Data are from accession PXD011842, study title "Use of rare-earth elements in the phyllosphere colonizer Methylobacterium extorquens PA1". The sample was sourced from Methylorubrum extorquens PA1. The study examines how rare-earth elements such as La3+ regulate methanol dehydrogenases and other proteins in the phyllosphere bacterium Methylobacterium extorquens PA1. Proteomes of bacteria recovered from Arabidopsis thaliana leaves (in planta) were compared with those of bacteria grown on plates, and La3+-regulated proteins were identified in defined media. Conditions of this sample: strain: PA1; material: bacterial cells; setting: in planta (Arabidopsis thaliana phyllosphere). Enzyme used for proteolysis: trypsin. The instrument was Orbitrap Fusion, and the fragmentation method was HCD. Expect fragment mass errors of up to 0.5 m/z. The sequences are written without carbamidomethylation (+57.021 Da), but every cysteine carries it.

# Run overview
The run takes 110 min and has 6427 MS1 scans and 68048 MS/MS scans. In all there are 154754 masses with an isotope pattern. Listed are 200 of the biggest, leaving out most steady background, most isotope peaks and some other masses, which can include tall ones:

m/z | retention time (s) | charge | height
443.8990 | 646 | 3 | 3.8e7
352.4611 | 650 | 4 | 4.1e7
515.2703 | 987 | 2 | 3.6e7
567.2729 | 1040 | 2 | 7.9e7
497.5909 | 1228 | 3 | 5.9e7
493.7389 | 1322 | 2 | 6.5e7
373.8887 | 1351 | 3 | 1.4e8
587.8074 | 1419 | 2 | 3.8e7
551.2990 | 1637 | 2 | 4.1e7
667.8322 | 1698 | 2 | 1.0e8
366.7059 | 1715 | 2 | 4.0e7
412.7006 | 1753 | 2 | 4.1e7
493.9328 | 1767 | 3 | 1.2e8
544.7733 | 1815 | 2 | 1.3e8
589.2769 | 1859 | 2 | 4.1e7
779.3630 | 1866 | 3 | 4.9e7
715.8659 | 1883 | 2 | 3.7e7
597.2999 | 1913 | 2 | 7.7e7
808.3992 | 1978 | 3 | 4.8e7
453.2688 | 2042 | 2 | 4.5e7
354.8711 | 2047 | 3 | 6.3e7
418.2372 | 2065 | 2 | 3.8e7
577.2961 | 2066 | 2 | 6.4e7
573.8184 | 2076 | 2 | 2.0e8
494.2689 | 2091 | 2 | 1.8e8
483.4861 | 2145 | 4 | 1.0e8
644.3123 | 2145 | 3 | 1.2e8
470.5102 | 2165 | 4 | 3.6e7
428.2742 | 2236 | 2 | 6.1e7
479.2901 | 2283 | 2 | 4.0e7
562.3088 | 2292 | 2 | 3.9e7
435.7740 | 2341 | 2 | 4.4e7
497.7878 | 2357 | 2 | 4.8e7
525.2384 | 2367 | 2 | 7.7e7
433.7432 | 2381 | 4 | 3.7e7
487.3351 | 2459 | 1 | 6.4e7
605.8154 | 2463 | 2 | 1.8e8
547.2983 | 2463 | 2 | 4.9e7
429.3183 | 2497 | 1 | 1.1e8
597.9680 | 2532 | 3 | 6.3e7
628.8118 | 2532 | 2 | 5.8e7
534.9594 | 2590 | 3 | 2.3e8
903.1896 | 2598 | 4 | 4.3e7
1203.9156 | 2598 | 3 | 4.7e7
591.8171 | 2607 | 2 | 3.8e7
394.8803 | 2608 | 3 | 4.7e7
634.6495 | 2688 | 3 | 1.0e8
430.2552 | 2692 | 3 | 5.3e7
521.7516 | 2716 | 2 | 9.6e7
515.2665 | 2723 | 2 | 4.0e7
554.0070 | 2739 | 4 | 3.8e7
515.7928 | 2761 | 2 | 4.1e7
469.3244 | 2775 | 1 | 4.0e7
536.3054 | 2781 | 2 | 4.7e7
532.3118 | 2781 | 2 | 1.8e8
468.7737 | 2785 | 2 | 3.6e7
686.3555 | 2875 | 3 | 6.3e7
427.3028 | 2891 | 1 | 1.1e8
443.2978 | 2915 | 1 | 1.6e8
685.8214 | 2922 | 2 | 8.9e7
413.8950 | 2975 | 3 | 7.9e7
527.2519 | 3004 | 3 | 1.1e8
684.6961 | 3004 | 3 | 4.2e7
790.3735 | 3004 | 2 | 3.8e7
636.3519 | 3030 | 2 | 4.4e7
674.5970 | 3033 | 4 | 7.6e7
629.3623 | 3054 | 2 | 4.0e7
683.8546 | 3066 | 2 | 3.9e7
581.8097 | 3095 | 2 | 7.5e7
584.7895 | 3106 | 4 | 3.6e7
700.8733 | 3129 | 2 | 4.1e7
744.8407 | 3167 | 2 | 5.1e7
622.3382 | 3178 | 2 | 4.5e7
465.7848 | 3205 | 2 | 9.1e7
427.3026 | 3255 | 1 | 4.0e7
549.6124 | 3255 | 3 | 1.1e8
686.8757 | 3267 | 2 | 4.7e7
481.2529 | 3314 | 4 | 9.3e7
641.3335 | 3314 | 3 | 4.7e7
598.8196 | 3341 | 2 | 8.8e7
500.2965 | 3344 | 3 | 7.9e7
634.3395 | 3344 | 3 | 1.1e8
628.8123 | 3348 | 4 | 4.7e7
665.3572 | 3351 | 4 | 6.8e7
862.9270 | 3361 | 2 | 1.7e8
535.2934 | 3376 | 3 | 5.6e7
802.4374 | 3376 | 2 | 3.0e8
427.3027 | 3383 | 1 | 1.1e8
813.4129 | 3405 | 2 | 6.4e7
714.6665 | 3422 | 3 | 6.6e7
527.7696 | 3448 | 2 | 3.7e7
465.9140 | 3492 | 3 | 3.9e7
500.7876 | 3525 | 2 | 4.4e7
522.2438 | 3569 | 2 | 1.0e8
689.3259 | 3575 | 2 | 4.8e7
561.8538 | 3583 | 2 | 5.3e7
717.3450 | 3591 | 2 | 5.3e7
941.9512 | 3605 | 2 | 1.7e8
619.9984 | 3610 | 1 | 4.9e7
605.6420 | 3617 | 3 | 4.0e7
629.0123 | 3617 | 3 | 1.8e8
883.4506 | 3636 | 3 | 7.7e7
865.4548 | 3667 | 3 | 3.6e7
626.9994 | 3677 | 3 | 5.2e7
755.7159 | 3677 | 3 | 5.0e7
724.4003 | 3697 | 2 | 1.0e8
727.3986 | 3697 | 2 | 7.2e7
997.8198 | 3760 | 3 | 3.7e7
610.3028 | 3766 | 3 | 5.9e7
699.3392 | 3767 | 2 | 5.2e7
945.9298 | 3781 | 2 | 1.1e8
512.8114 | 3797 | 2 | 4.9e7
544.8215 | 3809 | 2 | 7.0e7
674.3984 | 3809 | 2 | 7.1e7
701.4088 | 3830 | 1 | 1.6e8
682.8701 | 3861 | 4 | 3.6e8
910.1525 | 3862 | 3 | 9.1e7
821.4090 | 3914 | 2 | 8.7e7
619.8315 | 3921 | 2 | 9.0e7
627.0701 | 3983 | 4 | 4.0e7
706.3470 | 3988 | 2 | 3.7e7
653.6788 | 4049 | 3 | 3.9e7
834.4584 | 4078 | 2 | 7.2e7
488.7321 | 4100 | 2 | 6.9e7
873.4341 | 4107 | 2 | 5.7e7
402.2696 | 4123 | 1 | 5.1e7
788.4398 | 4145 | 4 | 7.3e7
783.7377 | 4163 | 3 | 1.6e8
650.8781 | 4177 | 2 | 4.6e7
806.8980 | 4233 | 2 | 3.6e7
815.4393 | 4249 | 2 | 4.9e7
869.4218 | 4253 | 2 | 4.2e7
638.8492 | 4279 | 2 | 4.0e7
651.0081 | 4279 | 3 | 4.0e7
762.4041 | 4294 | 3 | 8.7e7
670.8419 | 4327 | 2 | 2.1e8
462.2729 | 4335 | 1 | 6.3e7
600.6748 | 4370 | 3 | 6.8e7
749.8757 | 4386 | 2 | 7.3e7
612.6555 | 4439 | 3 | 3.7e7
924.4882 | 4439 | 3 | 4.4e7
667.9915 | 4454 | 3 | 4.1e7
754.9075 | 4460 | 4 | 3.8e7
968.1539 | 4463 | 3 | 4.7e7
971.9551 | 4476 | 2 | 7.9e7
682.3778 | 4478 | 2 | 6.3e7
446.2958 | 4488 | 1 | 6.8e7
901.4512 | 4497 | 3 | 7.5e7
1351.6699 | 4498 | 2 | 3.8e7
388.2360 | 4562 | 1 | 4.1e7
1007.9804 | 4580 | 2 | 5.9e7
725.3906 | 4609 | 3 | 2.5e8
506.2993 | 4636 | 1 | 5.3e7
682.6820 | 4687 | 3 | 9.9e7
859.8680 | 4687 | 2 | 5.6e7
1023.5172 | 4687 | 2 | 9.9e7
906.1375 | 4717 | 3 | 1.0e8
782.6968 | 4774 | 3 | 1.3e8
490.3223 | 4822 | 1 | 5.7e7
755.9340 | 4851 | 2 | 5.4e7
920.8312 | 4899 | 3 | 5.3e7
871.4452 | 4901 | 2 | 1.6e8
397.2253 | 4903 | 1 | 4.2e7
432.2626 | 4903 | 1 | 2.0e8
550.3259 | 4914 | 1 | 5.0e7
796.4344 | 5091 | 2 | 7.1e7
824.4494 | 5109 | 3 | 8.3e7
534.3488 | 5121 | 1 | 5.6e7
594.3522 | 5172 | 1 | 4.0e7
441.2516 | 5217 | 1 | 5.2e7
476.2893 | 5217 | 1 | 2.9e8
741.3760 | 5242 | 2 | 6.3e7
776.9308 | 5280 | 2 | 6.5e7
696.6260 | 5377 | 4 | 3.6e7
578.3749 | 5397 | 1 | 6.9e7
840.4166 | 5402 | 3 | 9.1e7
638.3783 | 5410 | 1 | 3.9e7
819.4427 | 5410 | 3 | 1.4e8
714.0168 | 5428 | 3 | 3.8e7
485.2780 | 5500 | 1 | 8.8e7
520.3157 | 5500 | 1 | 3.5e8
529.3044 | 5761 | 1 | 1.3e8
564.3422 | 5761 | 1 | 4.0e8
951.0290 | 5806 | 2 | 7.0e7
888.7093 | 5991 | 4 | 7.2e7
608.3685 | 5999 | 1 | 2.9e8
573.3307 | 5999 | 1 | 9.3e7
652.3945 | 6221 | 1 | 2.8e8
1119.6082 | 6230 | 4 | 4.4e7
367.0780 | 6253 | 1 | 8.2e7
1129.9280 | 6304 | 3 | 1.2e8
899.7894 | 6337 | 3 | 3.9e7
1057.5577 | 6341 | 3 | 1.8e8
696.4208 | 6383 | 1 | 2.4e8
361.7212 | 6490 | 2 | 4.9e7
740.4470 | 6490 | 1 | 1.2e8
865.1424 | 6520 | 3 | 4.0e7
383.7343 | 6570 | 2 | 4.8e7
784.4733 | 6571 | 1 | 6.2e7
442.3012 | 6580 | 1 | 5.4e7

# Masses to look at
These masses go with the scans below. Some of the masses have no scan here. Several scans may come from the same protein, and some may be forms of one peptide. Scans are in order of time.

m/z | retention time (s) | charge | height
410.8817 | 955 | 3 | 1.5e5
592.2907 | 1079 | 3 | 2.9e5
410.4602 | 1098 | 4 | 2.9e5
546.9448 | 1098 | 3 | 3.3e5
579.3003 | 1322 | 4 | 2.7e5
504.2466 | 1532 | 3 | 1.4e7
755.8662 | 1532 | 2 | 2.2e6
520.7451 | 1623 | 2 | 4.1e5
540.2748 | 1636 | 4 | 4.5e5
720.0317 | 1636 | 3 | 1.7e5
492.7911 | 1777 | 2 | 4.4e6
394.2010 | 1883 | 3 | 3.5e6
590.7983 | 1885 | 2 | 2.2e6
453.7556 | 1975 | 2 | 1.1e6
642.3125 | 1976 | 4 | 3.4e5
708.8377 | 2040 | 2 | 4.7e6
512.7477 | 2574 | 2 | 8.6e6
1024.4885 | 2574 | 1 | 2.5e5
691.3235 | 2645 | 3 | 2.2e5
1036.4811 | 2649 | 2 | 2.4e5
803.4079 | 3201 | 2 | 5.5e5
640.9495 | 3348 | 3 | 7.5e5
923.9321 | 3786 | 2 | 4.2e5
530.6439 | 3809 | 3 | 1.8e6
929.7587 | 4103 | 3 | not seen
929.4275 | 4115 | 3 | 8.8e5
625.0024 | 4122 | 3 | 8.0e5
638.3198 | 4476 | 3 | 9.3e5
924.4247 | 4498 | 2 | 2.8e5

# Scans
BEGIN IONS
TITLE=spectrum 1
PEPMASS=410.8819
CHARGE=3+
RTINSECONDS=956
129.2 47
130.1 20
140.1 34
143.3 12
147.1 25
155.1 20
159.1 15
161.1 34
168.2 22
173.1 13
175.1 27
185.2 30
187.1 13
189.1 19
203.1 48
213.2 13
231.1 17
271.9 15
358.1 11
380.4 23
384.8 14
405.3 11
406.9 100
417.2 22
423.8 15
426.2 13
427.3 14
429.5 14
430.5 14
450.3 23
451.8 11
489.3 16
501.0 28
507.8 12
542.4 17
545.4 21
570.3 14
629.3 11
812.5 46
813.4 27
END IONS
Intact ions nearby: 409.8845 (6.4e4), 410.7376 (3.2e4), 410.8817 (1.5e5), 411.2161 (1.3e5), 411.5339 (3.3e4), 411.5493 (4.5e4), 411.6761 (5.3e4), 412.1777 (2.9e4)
Peak annotations: 129.2 -> y1-H2O, 147.1 -> y1, 203.1 -> a2, 213.2 -> b2-H2O, 231.1 -> b2, 358.1 -> y6++, 405.3 -> parent-H2O+++, 406.9 -> y7++, 427.3 -> y4-NH3, 450.3 -> y8++, 501.0 -> y9++, 812.5 -> y7, 813.4 -> y7 M+1
Candidates:
- TETSPDRPSLK | confident
Source protein: Uncharacterized protein (Mchl_0936, B7L263, Methylorubrum extorquens)

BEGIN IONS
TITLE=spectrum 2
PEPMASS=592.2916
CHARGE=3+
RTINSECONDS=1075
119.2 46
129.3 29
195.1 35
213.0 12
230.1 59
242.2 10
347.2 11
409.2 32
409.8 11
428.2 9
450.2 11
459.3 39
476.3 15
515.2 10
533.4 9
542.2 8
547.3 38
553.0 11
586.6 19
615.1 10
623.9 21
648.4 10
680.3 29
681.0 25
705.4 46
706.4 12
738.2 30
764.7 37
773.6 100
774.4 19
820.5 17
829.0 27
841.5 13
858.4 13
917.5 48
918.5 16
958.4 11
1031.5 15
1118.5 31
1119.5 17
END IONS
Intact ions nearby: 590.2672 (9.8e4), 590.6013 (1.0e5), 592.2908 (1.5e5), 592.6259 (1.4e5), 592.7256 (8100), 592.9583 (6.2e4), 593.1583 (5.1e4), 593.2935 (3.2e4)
Peak annotations: 230.1 -> b2, 347.2 -> y3, 450.2 -> y9-H2O++, 459.3 -> y9++, 476.3 -> y4, 547.3 -> y5, 586.6 -> parent-H2O+++, 615.1 -> b12++ or y12-H2O++, 623.9 -> y12++, 648.4 -> y6, 680.3 -> y13++, 705.4 -> y7, 706.4 -> y7 M+1, 738.2 -> y14++, 773.6 -> y15++, 820.5 -> y8, 841.5 -> b8-NH3, 858.4 -> b8, 917.5 -> y9, 918.5 -> y9 M+1, 1031.5 -> y10, 1118.5 -> y11, 1119.5 -> y11 M+1
Candidates:
- TQADLKSNPDGTAETAR | confident
Source protein: Uncharacterized protein (Mchl_0936, B7L263, Methylorubrum extorquens)

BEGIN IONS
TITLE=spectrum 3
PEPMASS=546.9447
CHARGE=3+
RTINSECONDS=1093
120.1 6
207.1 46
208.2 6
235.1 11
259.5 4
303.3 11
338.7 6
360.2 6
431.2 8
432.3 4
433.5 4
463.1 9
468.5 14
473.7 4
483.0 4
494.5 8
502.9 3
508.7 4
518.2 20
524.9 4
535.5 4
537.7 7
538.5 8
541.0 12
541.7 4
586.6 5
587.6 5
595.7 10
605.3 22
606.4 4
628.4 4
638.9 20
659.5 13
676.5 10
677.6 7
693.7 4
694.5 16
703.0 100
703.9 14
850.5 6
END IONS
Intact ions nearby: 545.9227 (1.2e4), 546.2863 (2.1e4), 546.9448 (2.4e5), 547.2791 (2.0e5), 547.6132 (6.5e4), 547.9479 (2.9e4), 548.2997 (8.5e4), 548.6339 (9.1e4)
Peak annotations: 120.1 -> imm F, 207.1 -> a2, 235.1 -> b2, 303.3 -> y2, 338.7 -> y7++, 360.2 -> y3, 431.2 -> y4, 508.7 -> b9-H2O++, 518.2 -> y5 or b9++, 541.0 -> parent-H2O+++, 595.7 -> y11++ or b11-H2O++, 605.3 -> y6, 606.4 -> y6 M+1, 659.5 -> y12++, 703.0 -> y13++, 850.5 -> b7
Candidates:
- SFSQDRELASSAGRK | confident
Source protein: Stress-induced protein (BK022_05095, A0A1S1P8H1, Methylorubrum extorquens)

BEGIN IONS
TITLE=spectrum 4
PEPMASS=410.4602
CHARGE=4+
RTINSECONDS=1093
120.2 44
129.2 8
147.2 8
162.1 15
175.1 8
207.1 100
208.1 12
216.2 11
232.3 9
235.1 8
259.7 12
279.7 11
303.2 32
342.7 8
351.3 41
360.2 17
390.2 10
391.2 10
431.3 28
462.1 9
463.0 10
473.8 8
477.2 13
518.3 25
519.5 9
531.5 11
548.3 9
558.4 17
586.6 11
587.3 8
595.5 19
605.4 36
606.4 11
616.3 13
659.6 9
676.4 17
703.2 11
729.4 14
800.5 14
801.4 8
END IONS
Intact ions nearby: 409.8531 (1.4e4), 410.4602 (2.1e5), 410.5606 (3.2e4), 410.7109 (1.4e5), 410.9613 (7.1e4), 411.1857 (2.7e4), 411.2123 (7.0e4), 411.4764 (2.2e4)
The same neutral mass as scan 3, in a different charge state and at about the same time. The peaks in common include scan 3's b2, y2, y3, y4, y6, y12++ and y13++.
Peak annotations: 120.2 -> imm F, 129.2 -> y1-H2O, 147.2 -> y1, 207.1 -> a2, 216.2 -> y4++, 235.1 -> b2, 259.7 -> y5++, 303.2 -> y2, 360.2 -> y3, 431.3 -> y4, 518.3 -> y5, 519.5 -> y5 M+1, 587.3 -> y6-H2O, 595.5 -> y11++, 605.4 -> y6, 606.4 -> y6 M+1, 659.6 -> y12++, 676.4 -> y7, 703.2 -> y13++
Candidates:
- SFSQDRELASSAGRK | confident
Source protein: Stress-induced protein (BK022_05095, A0A1S1P8H1, Methylorubrum extorquens)

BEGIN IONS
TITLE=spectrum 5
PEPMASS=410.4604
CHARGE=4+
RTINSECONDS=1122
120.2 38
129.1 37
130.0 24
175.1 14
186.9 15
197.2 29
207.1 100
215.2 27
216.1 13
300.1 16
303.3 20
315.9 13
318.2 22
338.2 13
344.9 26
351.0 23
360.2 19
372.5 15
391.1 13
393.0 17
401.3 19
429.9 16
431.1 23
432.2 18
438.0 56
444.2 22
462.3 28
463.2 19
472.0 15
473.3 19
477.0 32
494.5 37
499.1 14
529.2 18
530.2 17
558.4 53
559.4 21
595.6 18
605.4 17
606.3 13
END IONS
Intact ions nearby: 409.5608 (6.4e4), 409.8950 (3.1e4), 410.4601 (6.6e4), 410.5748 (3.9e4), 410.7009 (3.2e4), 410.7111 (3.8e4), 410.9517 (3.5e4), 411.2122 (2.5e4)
The same neutral mass as scan 3, in a different charge state and at about the same time. The peaks in common include scan 3's y2, y3, y4 and y6.
Peak annotations: 120.2 -> imm F, 129.1 -> y1-H2O, 207.1 -> a2, 303.3 -> y2, 360.2 -> y3, 431.1 -> y4, 595.6 -> y11++ or b11-H2O++, 605.4 -> y6
Candidates:
- SFSQDRELASSAGRK | fairly confident
Source protein: Stress-induced protein (BK022_05095, A0A1S1P8H1, Methylorubrum extorquens)

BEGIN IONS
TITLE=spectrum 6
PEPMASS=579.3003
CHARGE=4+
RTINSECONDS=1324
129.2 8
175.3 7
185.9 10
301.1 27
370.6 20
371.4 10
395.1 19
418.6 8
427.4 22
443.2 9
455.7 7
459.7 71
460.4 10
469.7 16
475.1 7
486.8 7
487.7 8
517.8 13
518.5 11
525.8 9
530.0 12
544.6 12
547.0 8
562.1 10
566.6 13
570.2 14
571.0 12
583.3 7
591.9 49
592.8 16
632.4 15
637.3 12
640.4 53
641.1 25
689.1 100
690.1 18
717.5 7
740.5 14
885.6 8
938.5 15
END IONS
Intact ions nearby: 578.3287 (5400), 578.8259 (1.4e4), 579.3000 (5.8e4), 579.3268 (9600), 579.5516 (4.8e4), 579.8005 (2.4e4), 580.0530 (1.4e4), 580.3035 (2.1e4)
Peak annotations: 175.3 -> y1, 395.1 -> y10+++, 427.4 -> y11+++, 459.7 -> y12+++, 469.7 -> b9++, 518.5 -> b10++, 525.8 -> b15+++, 583.3 -> b6, 591.9 -> y10++, 640.4 -> y11++, 689.1 -> y12++, 740.5 -> y6, 938.5 -> b9
Candidates:
- KPKGDGPEEPPPETDLPAQRR | confident
Source protein: Colicin V synthesis protein (BK022_08990, A0A1S1P762, Methylorubrum extorquens)

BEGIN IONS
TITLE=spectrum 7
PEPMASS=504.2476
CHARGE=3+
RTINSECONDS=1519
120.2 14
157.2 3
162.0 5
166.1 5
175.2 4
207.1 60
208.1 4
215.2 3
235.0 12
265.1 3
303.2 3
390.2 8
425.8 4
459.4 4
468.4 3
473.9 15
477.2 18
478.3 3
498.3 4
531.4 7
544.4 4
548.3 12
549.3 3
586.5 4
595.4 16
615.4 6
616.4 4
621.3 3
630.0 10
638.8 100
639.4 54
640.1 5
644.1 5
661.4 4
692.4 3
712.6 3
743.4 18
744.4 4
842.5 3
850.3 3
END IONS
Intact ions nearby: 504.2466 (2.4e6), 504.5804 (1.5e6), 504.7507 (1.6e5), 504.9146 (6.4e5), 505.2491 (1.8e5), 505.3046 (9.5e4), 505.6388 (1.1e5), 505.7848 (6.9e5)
Against scan 4, this peptide measures about 128.09 Da lighter. The peaks in common include scan 4's b2. Moved by the same mass: that scan's y2 to 175.2 (y1 here), y4 to 303.2 (y3 here), y5 to 390.2 (y4 here), y6 to 477.2 (y5 here), y7 to 548.3 (y6 here).
Peak annotations: 120.2 -> imm F, 157.2 -> y1-H2O, 175.2 -> y1, 207.1 -> a2, 215.2 -> y2-NH3, 235.0 -> b2, 303.2 -> y3, 390.2 -> y4, 425.8 -> b7++, 473.9 -> y9++, 477.2 -> y5, 478.3 -> y5 M+1, 548.3 -> y6, 549.3 -> y6 M+1, 595.4 -> y11++, 630.0 -> y12-H2O++, 638.8 -> y12++, 661.4 -> y7, 712.6 -> y13++, 850.3 -> b7
Candidates:
- SFSQDRELASSAGR | confident
Source protein: Stress-induced protein (BK022_05095, A0A1S1P8H1, Methylorubrum extorquens)

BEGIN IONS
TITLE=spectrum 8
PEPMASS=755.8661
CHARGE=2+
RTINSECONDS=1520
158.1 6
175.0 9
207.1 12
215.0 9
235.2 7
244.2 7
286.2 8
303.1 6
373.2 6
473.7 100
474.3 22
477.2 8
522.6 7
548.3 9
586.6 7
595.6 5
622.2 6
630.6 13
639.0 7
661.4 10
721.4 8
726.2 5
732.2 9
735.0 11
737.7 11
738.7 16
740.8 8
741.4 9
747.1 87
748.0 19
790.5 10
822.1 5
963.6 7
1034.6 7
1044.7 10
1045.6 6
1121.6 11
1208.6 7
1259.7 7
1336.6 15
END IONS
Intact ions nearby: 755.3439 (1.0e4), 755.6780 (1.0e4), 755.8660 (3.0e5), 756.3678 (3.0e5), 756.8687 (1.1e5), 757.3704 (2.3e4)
The same neutral mass as scan 7, in a different charge state and at about the same time. Shared peaks include that scan's y1, y3, y5, y6, y7, y9++, y11++ and y12++.
Peak annotations: 158.1 -> y1-NH3, 175.0 -> y1, 207.1 -> a2, 235.2 -> b2, 286.2 -> y3-NH3, 303.1 -> y3, 373.2 -> y4-NH3, 473.7 -> y9++, 477.2 -> y5, 548.3 -> y6, 586.6 -> y11-H2O++, 595.6 -> y11++, 639.0 -> y12++, 661.4 -> y7, 721.4 -> b6, 747.1 -> parent-H2O++, 790.5 -> y8, 963.6 -> b8, 1034.6 -> b9, 1121.6 -> b10, 1208.6 -> b11, 1259.7 -> y12-NH3, 1336.6 -> b13
Candidates:
- SFSQDRELASSAGR | confident
Source protein: Stress-induced protein (BK022_05095, A0A1S1P8H1, Methylorubrum extorquens)

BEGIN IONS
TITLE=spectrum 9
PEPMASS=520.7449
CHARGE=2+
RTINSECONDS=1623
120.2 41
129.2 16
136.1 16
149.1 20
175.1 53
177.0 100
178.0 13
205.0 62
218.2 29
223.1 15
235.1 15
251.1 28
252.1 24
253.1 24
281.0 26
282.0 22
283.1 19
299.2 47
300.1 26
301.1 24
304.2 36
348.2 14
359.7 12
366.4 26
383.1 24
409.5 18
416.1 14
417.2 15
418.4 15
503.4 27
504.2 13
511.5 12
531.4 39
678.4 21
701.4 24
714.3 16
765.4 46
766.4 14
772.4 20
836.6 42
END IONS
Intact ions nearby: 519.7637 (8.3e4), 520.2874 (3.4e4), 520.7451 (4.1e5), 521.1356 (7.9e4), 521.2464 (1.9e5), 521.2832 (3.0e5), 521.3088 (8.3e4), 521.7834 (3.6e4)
Peak annotations: 120.2 -> imm F, 175.1 -> y1, 177.0 -> a2, 205.0 -> b2, 304.2 -> y2, 417.2 -> y3, 531.4 -> y4, 678.4 -> y5, 765.4 -> y6, 766.4 -> y6 M+1, 836.6 -> y7
Candidates:
- GFASM(+15.99)NIER | confident
Source protein: Stress-induced protein (BK022_05095, A0A1S1P8H1, Methylorubrum extorquens)

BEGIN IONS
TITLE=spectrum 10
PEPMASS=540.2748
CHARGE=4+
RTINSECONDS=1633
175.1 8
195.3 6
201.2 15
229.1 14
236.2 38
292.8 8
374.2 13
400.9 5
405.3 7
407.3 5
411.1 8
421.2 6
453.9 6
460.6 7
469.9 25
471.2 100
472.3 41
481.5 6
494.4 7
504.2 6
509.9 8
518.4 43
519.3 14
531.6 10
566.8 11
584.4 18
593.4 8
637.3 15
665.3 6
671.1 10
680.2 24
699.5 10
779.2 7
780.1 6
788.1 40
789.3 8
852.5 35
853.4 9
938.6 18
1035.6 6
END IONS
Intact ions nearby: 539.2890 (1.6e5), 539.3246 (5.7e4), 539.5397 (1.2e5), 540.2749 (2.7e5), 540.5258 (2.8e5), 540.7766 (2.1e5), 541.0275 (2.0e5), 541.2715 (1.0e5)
Compared with scan 6, this peptide measures about 156.10 Da lighter. Shared peaks include that scan's b9, b9++, b10++ and y1. Shifted by that mass: that scan's y6 to 584.4 (y5 here).
Peak annotations: 175.1 -> y1, 236.2 -> y4++, 374.2 -> y3, 400.9 -> y7++, 405.3 -> b8++, 411.1 -> b4, 469.9 -> b9++, 471.2 -> y4, 472.3 -> y4 M+1, 518.4 -> b10++, 566.8 -> b11++, 584.4 -> y5, 680.2 -> b13++ or b7, 699.5 -> y6, 788.1 -> b15++, 938.6 -> b9, 1035.6 -> b10
Candidates:
- KPKGDGPEEPPPETDLPAQR | confident
Source protein: Colicin V synthesis protein (BK022_08990, A0A1S1P762, Methylorubrum extorquens)

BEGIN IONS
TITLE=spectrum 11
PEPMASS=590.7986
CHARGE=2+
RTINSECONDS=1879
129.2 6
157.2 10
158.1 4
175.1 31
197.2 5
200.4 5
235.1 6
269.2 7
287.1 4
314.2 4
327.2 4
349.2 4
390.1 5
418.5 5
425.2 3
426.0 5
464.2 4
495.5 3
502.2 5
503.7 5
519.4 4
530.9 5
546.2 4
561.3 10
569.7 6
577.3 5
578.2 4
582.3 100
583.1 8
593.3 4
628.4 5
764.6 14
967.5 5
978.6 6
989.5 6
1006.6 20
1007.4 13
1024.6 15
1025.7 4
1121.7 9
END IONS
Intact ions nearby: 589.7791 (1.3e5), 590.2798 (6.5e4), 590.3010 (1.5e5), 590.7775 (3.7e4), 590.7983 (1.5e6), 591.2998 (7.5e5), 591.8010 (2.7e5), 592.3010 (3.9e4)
Peak annotations: 129.2 -> a1, 157.2 -> y1-H2O, 175.1 -> y1, 197.2 -> b2-NH3, 502.2 -> b5-NH3, 519.4 -> b5, 967.5 -> y8, 978.6 -> a9, 989.5 -> b9-NH3, 1006.6 -> b9, 1007.4 -> b9 M+1, 1024.6 -> y9, 1025.7 -> y9 M+1
Candidates:
- RGFASMNIER | confident
Source protein: Stress-induced protein (BK022_05095, A0A1S1P8H1, Methylorubrum extorquens)

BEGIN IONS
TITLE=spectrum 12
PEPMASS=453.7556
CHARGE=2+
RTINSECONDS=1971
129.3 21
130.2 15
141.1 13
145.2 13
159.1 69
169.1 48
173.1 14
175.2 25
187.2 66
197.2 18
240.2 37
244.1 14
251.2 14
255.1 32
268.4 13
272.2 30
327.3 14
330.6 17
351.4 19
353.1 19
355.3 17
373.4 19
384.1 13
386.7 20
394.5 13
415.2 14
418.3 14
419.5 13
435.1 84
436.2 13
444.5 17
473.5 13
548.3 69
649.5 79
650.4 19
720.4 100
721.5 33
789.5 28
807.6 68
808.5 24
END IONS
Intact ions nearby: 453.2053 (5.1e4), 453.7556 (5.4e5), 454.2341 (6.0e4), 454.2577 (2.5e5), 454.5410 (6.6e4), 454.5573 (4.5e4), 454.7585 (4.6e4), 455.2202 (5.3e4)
Peak annotations: 159.1 -> a2, 169.1 -> b2-H2O, 175.2 -> y1, 187.2 -> b2, 240.2 -> b3-H2O, 272.2 -> y2, 418.3 -> y3-NH3, 435.1 -> y3, 436.2 -> y3 M+1, 548.3 -> y4, 649.5 -> y5, 650.4 -> y5 M+1, 720.4 -> y6, 721.5 -> y6 M+1, 807.6 -> y7, 808.5 -> y7 M+1
Candidates:
- VSATLYPR | confident
Source protein: Glucans biosynthesis protein G (KEC54_11690, A0AAX3WL59, Methylorubrum extorquens)

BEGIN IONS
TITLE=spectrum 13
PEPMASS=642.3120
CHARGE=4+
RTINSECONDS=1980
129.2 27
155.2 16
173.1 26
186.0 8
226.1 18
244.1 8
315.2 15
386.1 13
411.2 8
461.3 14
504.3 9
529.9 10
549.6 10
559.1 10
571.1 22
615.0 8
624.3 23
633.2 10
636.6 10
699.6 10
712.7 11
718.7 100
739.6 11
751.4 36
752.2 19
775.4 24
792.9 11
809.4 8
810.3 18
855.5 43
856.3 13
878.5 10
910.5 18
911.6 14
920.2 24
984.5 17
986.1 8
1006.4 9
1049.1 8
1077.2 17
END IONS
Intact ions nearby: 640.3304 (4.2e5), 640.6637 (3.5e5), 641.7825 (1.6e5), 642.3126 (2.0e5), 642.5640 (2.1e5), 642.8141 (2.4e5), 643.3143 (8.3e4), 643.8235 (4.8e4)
Peak annotations: 155.2 -> b2-H2O, 173.1 -> b2, 226.1 -> b3-H2O, 244.1 -> b3, 315.2 -> b4, 461.3 -> y8++, 549.6 -> b16+++, 699.6 -> y18+++, 718.7 -> y19+++, 751.4 -> y6, 752.2 -> y6 M+1, 775.4 -> y21+++, 855.5 -> y15++, 920.2 -> y16++, 984.5 -> y17++, 1077.2 -> y19++
Candidates:
- ATAAVGQEEPPRHGEDLGKDFGER | fairly confident
Source protein: Uncharacterized protein (Mchl_0936, B7L263, Methylorubrum extorquens)

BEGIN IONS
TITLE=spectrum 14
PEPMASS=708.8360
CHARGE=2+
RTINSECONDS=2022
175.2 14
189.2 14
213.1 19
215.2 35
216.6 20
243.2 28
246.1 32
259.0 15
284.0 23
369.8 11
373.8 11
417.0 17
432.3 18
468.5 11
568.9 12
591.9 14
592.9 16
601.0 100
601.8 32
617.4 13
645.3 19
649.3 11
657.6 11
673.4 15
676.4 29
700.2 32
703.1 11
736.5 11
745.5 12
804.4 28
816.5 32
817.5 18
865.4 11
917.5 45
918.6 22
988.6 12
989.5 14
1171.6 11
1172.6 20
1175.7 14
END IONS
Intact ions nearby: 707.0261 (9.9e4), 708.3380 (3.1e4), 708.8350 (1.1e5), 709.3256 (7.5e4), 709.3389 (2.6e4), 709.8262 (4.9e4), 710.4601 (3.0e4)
Peak annotations: 175.2 -> y1, 417.0 -> y3, 591.9 -> y11-H2O++, 601.0 -> b6 or y11++, 617.4 -> y5, 745.5 -> y6, 816.5 -> y7, 817.5 -> y7 M+1, 917.5 -> y8, 918.6 -> y8 M+1, 988.6 -> y9
Candidates:
- SEPDATAQEAIER | confident
Source protein: Uncharacterized protein (Mchl_0936, B7L263, Methylorubrum extorquens)

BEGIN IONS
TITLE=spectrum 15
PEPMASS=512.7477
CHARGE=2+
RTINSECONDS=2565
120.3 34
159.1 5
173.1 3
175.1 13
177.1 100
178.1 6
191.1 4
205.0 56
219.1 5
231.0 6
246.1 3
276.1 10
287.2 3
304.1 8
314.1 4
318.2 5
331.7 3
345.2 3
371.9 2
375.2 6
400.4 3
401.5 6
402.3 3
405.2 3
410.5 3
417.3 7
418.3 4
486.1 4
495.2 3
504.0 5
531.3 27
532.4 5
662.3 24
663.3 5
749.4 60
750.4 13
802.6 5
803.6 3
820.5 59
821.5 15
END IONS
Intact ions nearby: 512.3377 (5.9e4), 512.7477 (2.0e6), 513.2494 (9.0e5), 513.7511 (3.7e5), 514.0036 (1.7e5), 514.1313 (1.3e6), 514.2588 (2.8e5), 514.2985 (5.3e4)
Relative to scan 9, the neutral mass is about 15.99 Da lighter. Shared peaks include that scan's b2, y1, y2, y3 and y4. Moved by the same mass: that scan's y5 to 662.3, y6 to 749.4, y7 to 820.5.
Peak annotations: 120.3 -> imm F, 175.1 -> y1, 177.1 -> a2, 205.0 -> b2, 276.1 -> b3, 287.2 -> y2-NH3, 304.1 -> y2, 331.7 -> y5++, 345.2 -> b4-H2O, 375.2 -> y6++, 417.3 -> y3, 531.3 -> y4, 532.4 -> y4 M+1, 662.3 -> y5, 663.3 -> y5 M+1, 749.4 -> y6, 750.4 -> y6 M+1, 820.5 -> y7, 821.5 -> y7 M+1
Candidates:
- GFASMNIER | confident
Source protein: Stress-induced protein (BK022_05095, A0A1S1P8H1, Methylorubrum extorquens)

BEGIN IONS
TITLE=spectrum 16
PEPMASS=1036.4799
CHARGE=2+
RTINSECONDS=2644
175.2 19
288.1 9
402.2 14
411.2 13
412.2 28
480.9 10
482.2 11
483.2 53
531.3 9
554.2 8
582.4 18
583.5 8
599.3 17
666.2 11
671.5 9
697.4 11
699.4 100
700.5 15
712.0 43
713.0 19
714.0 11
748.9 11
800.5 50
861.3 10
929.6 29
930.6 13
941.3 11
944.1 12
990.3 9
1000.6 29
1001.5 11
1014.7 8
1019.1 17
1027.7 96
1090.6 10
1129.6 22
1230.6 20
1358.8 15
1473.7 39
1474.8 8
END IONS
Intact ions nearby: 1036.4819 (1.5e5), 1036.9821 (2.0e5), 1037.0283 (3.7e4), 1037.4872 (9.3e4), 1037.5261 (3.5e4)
Peak annotations: 175.2 -> y1, 288.1 -> y2, 402.2 -> y3, 411.2 -> b4-H2O, 412.2 -> b4-NH3, 482.2 -> b5-H2O, 483.2 -> b5-NH3, 531.3 -> y4, 582.4 -> b6-NH3, 583.5 -> b6-NH3 M+1, 599.3 -> b6, 697.4 -> b7-NH3, 699.4 -> y6, 700.5 -> y6 M+1, 800.5 -> y7, 929.6 -> y8, 930.6 -> y8 M+1, 944.1 -> y17++, 1000.6 -> y9, 1001.5 -> y9 M+1, 1027.7 -> parent-H2O++, 1129.6 -> y10, 1230.6 -> y11, 1358.8 -> y12, 1473.7 -> y13, 1474.8 -> y13 M+1
Candidates:
- QGQDAVDQTEAETPAENLR | confident
Source protein: Uncharacterized protein (Mchl_0936, B7L263, Methylorubrum extorquens)

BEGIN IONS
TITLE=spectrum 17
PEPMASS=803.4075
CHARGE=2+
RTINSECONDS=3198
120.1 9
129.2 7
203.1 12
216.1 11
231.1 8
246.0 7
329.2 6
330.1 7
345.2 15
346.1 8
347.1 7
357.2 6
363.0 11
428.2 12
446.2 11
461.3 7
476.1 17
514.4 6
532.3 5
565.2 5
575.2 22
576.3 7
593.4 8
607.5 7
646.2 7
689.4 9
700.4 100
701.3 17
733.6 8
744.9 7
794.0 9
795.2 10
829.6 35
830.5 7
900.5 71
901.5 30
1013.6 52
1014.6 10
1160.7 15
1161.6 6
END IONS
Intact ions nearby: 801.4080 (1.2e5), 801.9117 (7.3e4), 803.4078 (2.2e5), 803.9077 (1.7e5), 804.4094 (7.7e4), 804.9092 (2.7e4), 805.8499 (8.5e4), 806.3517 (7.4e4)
Peak annotations: 120.1 -> imm F, 203.1 -> a2, 231.1 -> b2, 246.0 -> y2, 345.2 -> b3, 357.2 -> y4-NH3, 428.2 -> b4-H2O, 446.2 -> b4, 461.3 -> y5, 514.4 -> y6-H2O, 532.3 -> y6, 565.2 -> a5, 575.2 -> b5-H2O, 593.4 -> b5, 689.4 -> b6-NH3, 700.4 -> y8, 701.3 -> y8 M+1, 744.9 -> y15-H2O++, 829.6 -> y9, 830.5 -> y9 M+1, 900.5 -> y10, 901.5 -> y10 M+1, 1013.6 -> y11, 1014.6 -> y11 M+1, 1160.7 -> y12, 1161.6 -> y12 M+1
Candidates:
- VMNTFIAEPAASGAAR | confident
Source protein: Glucans biosynthesis protein G (KEC54_11690, A0AAX3WL59, Methylorubrum extorquens)

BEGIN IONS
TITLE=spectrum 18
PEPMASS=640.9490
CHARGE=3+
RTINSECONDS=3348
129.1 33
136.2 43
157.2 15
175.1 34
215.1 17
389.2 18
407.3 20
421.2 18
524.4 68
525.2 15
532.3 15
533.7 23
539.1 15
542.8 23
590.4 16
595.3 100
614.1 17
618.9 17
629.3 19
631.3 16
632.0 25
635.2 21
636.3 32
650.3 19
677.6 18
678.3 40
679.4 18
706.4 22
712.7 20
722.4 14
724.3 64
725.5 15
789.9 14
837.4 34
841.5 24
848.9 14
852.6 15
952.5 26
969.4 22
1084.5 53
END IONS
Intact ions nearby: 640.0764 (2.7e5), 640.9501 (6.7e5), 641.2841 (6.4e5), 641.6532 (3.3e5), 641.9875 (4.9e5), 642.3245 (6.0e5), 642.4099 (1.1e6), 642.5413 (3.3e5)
Peak annotations: 136.2 -> imm Y, 157.2 -> y1-H2O, 175.1 -> y1, 421.2 -> b7++, 524.4 -> y4, 525.2 -> y4 M+1, 533.7 -> b9-H2O++, 542.8 -> b9++, 590.4 -> b10-H2O++, 595.3 -> y5, 635.2 -> parent-H2O+++, 650.3 -> a6, 678.3 -> b6, 679.4 -> b6 M+1, 706.4 -> y6-H2O, 724.3 -> y6, 725.5 -> y6 M+1, 837.4 -> y7, 841.5 -> b7, 952.5 -> y8, 969.4 -> b8, 1084.5 -> b9
Candidates:
- DRDFGSYQDLEAGYER | confident
Source protein: a variant or close relative of Glucans biosynthesis protein G (KEC54_11690, A0AAX3WL59, Methylorubrum extorquens)

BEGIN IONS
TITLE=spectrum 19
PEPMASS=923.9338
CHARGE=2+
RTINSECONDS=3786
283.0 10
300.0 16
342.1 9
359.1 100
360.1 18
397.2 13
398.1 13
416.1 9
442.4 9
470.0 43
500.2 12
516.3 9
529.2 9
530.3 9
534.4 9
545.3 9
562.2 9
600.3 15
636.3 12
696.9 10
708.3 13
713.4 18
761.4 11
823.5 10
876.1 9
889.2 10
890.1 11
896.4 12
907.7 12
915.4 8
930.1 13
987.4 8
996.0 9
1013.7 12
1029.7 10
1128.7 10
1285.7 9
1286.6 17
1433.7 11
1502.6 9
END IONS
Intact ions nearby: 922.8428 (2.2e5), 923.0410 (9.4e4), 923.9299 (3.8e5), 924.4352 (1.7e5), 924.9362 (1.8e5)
Peak annotations: 283.0 -> b3-NH3, 300.0 -> b3, 342.1 -> y3-NH3, 359.1 -> y3, 360.1 -> y3 M+1, 397.2 -> b4-H2O, 398.1 -> b4-NH3, 529.2 -> y5, 545.3 -> b5-NH3, 562.2 -> b5, 600.3 -> y6, 1285.7 -> y13
Candidates:
- NGQDFGTDSPLDAGIPSR | fairly confident
Source protein: Uncharacterized protein (Mchl_0936, B7L263, Methylorubrum extorquens)

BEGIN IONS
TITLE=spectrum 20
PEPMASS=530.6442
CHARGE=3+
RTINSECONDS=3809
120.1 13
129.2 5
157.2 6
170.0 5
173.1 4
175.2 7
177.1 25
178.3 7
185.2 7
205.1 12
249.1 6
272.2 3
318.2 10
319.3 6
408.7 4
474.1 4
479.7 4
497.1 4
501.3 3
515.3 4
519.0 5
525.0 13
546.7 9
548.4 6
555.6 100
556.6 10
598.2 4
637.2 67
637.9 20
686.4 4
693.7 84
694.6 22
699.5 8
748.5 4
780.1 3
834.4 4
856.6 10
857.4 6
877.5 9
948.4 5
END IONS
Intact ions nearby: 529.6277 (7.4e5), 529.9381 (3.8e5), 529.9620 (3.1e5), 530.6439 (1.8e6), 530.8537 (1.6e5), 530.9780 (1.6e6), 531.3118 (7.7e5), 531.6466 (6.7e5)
Peak annotations: 120.1 -> imm F, 157.2 -> y1-H2O, 175.2 -> y1, 177.1 -> a2, 205.1 -> b2, 318.2 -> b3, 525.0 -> parent-H2O+++, 546.7 -> y10-H2O++ or y10-NH3++, 555.6 -> y10++, 637.2 -> y11++, 693.7 -> y12++, 699.5 -> b13-H2O++, 856.6 -> y8, 857.4 -> y8 M+1
Candidates:
- GFLYPRPVSVSLVR | fairly confident
Source protein: Glucans biosynthesis protein G (KEC54_11690, A0AAX3WL59, Methylorubrum extorquens)

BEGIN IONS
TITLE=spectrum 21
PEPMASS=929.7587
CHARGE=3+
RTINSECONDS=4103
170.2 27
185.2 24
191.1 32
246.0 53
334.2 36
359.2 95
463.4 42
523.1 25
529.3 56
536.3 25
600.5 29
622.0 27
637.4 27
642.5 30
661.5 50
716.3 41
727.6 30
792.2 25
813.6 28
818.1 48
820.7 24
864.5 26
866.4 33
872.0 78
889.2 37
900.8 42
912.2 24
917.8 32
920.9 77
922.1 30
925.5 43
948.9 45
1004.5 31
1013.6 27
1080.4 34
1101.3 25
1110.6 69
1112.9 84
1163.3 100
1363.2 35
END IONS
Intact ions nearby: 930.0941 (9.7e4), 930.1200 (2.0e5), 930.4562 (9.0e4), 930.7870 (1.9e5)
Relative to scan 19, this peptide measures about 940.40 Da heavier. Recurring here: scan 19's y3, y5 and y6.
Peak annotations: 191.1 -> a2, 334.2 -> b3, 359.2 -> y3, 463.4 -> y9++, 529.3 -> y5, 600.5 -> y6, 925.5 -> y9, 1110.6 -> y21++
Candidates:
- AFDAYTDRN(+0.98)GQDFGTDSPLDAGIPSR | tentative
Source protein: Uncharacterized protein (Mchl_0936, B7L263, Methylorubrum extorquens), if the peptide is right

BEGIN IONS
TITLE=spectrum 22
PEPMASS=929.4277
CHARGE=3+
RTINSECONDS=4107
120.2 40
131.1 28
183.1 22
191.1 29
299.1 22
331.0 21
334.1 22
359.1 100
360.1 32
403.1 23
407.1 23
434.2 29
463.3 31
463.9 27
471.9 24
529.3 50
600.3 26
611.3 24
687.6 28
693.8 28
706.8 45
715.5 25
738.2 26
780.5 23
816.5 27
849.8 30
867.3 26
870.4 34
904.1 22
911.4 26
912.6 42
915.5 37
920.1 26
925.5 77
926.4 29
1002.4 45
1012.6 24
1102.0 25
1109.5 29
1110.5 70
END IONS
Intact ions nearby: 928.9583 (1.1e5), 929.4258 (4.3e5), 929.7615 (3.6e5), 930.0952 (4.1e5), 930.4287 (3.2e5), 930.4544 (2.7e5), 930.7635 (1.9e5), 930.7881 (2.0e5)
Compared with scan 19, the neutral mass is about 939.41 Da heavier. The peaks in common include that scan's y3, y5 and y6.
Peak annotations: 120.2 -> imm F, 191.1 -> a2, 334.1 -> b3, 359.1 -> y3, 360.1 -> y3 M+1, 463.3 -> y9++, 529.3 -> y5, 600.3 -> y6, 706.8 -> y20+++, 715.5 -> y7, 867.3 -> y17++, 925.5 -> y9, 926.4 -> y9 M+1, 1002.4 -> y19++, 1012.6 -> y10, 1109.5 -> y11-H2O
Candidates:
- AFDAYTDRNGQDFGTDSPLDAGIPSR | fairly confident
Source protein: Uncharacterized protein (Mchl_0936, B7L263, Methylorubrum extorquens)

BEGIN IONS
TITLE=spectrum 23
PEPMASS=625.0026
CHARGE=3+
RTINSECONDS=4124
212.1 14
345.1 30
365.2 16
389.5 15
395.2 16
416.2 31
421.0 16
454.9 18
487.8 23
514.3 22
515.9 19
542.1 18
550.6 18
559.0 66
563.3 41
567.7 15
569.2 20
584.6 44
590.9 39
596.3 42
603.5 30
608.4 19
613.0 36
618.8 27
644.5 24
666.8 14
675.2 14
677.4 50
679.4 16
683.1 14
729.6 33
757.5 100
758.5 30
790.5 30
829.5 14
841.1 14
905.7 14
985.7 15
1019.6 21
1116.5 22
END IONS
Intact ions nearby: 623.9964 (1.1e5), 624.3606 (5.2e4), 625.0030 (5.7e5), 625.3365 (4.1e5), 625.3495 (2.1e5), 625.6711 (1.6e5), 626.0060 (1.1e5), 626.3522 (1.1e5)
Peak annotations: 345.1 -> y3, 416.2 -> y4, 542.1 -> b10++, 559.0 -> y10++, 563.3 -> y5, 644.5 -> b6, 677.4 -> y6, 729.6 -> b13++, 757.5 -> b7, 758.5 -> b7 M+1, 790.5 -> y7, 841.1 -> b16-H2O++, 1019.6 -> y9, 1116.5 -> y10
Candidates:
- TRIDGTLPNDLNFAGIR | confident
Source protein: Glucans biosynthesis protein G (KEC54_11690, A0AAX3WL59, Methylorubrum extorquens)

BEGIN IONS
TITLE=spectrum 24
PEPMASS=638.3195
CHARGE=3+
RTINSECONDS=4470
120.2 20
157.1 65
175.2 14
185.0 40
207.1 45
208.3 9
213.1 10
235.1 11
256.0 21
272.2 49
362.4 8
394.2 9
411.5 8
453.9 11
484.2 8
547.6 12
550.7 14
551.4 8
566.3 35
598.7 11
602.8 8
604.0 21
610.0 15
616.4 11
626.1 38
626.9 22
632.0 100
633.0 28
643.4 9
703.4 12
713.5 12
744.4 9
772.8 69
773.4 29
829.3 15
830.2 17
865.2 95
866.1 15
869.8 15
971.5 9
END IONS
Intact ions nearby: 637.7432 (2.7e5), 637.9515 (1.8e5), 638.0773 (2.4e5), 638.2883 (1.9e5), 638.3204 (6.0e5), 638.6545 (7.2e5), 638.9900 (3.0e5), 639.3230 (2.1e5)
Peak annotations: 120.2 -> imm F, 157.1 -> a2, 175.2 -> y1, 185.0 -> b2, 235.1 -> y3++, 256.0 -> b3, 550.7 -> y8++, 566.3 -> y4, 643.4 -> y10++, 713.5 -> y5, 744.4 -> y12++, 772.8 -> y13++, 829.3 -> y14++, 865.2 -> y15++, 869.8 -> b16++, 971.5 -> y7
Candidates:
- ALAIGSDGEKEEFPFFR | confident
Source protein: Glucans biosynthesis protein G (KEC54_11690, A0AAX3WL59, Methylorubrum extorquens)

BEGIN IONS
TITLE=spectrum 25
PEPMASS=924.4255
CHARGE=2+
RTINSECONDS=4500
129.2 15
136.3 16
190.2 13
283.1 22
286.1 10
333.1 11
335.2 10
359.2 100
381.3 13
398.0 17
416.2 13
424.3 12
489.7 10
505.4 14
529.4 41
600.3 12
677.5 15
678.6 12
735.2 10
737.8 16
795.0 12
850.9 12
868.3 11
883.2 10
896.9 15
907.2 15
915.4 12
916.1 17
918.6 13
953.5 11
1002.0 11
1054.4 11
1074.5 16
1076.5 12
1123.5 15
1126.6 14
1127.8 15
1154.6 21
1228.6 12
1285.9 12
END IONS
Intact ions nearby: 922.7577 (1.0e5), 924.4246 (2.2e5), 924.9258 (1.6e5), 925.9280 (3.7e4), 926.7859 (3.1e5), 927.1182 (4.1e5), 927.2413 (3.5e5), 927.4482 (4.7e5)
Relative to scan 19, this peptide measures about 0.98 Da heavier. Shared peaks include that scan's y3, y5, y6 and y13.
Peak annotations: 283.1 -> b3-H2O, 359.2 -> y3, 398.0 -> b4-H2O, 416.2 -> b4, 529.4 -> y5, 600.3 -> y6, 915.4 -> parent-H2O++, 1127.8 -> y11, 1228.6 -> y12, 1285.9 -> y13
Candidates:
- N(+0.98)GQDFGTDSPLDAGIPSR | fairly confident
Source protein: Uncharacterized protein (Mchl_0936, B7L263, Methylorubrum extorquens)

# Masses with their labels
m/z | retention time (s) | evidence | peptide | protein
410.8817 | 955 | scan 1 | TETSPDRPSLK | Uncharacterized protein (B7L263)
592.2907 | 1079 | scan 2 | TQADLKSNPDGTAETAR | Uncharacterized protein (B7L263)
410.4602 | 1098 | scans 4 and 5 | SFSQDRELASSAGRK | Stress-induced protein (A0A1S1P8H1)
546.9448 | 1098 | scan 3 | SFSQDRELASSAGRK | Stress-induced protein (A0A1S1P8H1)
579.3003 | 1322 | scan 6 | KPKGDGPEEPPPETDLPAQRR | Colicin V synthesis protein (A0A1S1P762)
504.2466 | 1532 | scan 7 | SFSQDRELASSAGR | Stress-induced protein (A0A1S1P8H1)
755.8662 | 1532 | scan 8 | SFSQDRELASSAGR | Stress-induced protein (A0A1S1P8H1)
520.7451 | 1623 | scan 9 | GFASM(+15.99)NIER | Stress-induced protein (A0A1S1P8H1)
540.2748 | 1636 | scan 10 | KPKGDGPEEPPPETDLPAQR | Colicin V synthesis protein (A0A1S1P762)
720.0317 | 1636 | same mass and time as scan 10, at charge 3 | KPKGDGPEEPPPETDLPAQR | Colicin V synthesis protein (A0A1S1P762)
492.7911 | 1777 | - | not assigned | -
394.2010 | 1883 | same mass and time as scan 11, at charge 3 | RGFASMNIER | Stress-induced protein (A0A1S1P8H1)
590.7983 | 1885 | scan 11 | RGFASMNIER | Stress-induced protein (A0A1S1P8H1)
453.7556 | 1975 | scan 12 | VSATLYPR | Glucans biosynthesis protein G (A0AAX3WL59)
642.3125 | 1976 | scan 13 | ATAAVGQEEPPRHGEDLGKDFGER | Uncharacterized protein (B7L263)
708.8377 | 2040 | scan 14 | SEPDATAQEAIER | Uncharacterized protein (B7L263)
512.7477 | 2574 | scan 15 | GFASMNIER | Stress-induced protein (A0A1S1P8H1)
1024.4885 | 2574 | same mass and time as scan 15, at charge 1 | GFASMNIER | Stress-induced protein (A0A1S1P8H1)
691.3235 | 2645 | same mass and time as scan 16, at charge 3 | QGQDAVDQTEAETPAENLR | Uncharacterized protein (B7L263)
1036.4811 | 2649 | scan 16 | QGQDAVDQTEAETPAENLR | Uncharacterized protein (B7L263)
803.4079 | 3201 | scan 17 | VMNTFIAEPAASGAAR | Glucans biosynthesis protein G (A0AAX3WL59)
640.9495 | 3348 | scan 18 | DRDFGSYQDLEAGYER | a variant or close relative of Glucans biosynthesis protein G (A0AAX3WL59)
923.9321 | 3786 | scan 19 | NGQDFGTDSPLDAGIPSR | Uncharacterized protein (B7L263)
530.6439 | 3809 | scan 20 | GFLYPRPVSVSLVR | Glucans biosynthesis protein G (A0AAX3WL59)
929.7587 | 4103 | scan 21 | AFDAYTDRN(+0.98)GQDFGTDSPLDAGIPSR (uncertain) | Uncharacterized protein (B7L263), if the peptide is right
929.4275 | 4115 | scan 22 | AFDAYTDRNGQDFGTDSPLDAGIPSR | Uncharacterized protein (B7L263)
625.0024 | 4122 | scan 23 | TRIDGTLPNDLNFAGIR | Glucans biosynthesis protein G (A0AAX3WL59)
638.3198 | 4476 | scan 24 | ALAIGSDGEKEEFPFFR | Glucans biosynthesis protein G (A0AAX3WL59)
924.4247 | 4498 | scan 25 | N(+0.98)GQDFGTDSPLDAGIPSR | Uncharacterized protein (B7L263)

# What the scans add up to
- Scans 1, 2, 13, 14, 16, 19, 22 and 25: 7 peptides of Uncharacterized protein (Mchl_0936, B7L263, Methylorubrum extorquens). These scans cover residues 2-55, 63-81 and 90-126 of its 134 residues. Scan 21 may belong here too.
- Scans 3, 4, 5, 7, 8, 9, 11 and 15: 4 peptides of Stress-induced protein (BK022_05095, A0A1S1P8H1, Methylorubrum extorquens). These scans cover residues 10-19 and 37-51 of its 62 residues.
- Scans 6 and 10: 2 peptides of Colicin V synthesis protein (BK022_08990, A0A1S1P762, Methylorubrum extorquens). These scans cover residues 168-188 of its 197 residues.
- Scans 12, 17, 18, 20, 23 and 24: 6 peptides of Glucans biosynthesis protein G (KEC54_11690, A0AAX3WL59, Methylorubrum extorquens) or of its close relatives.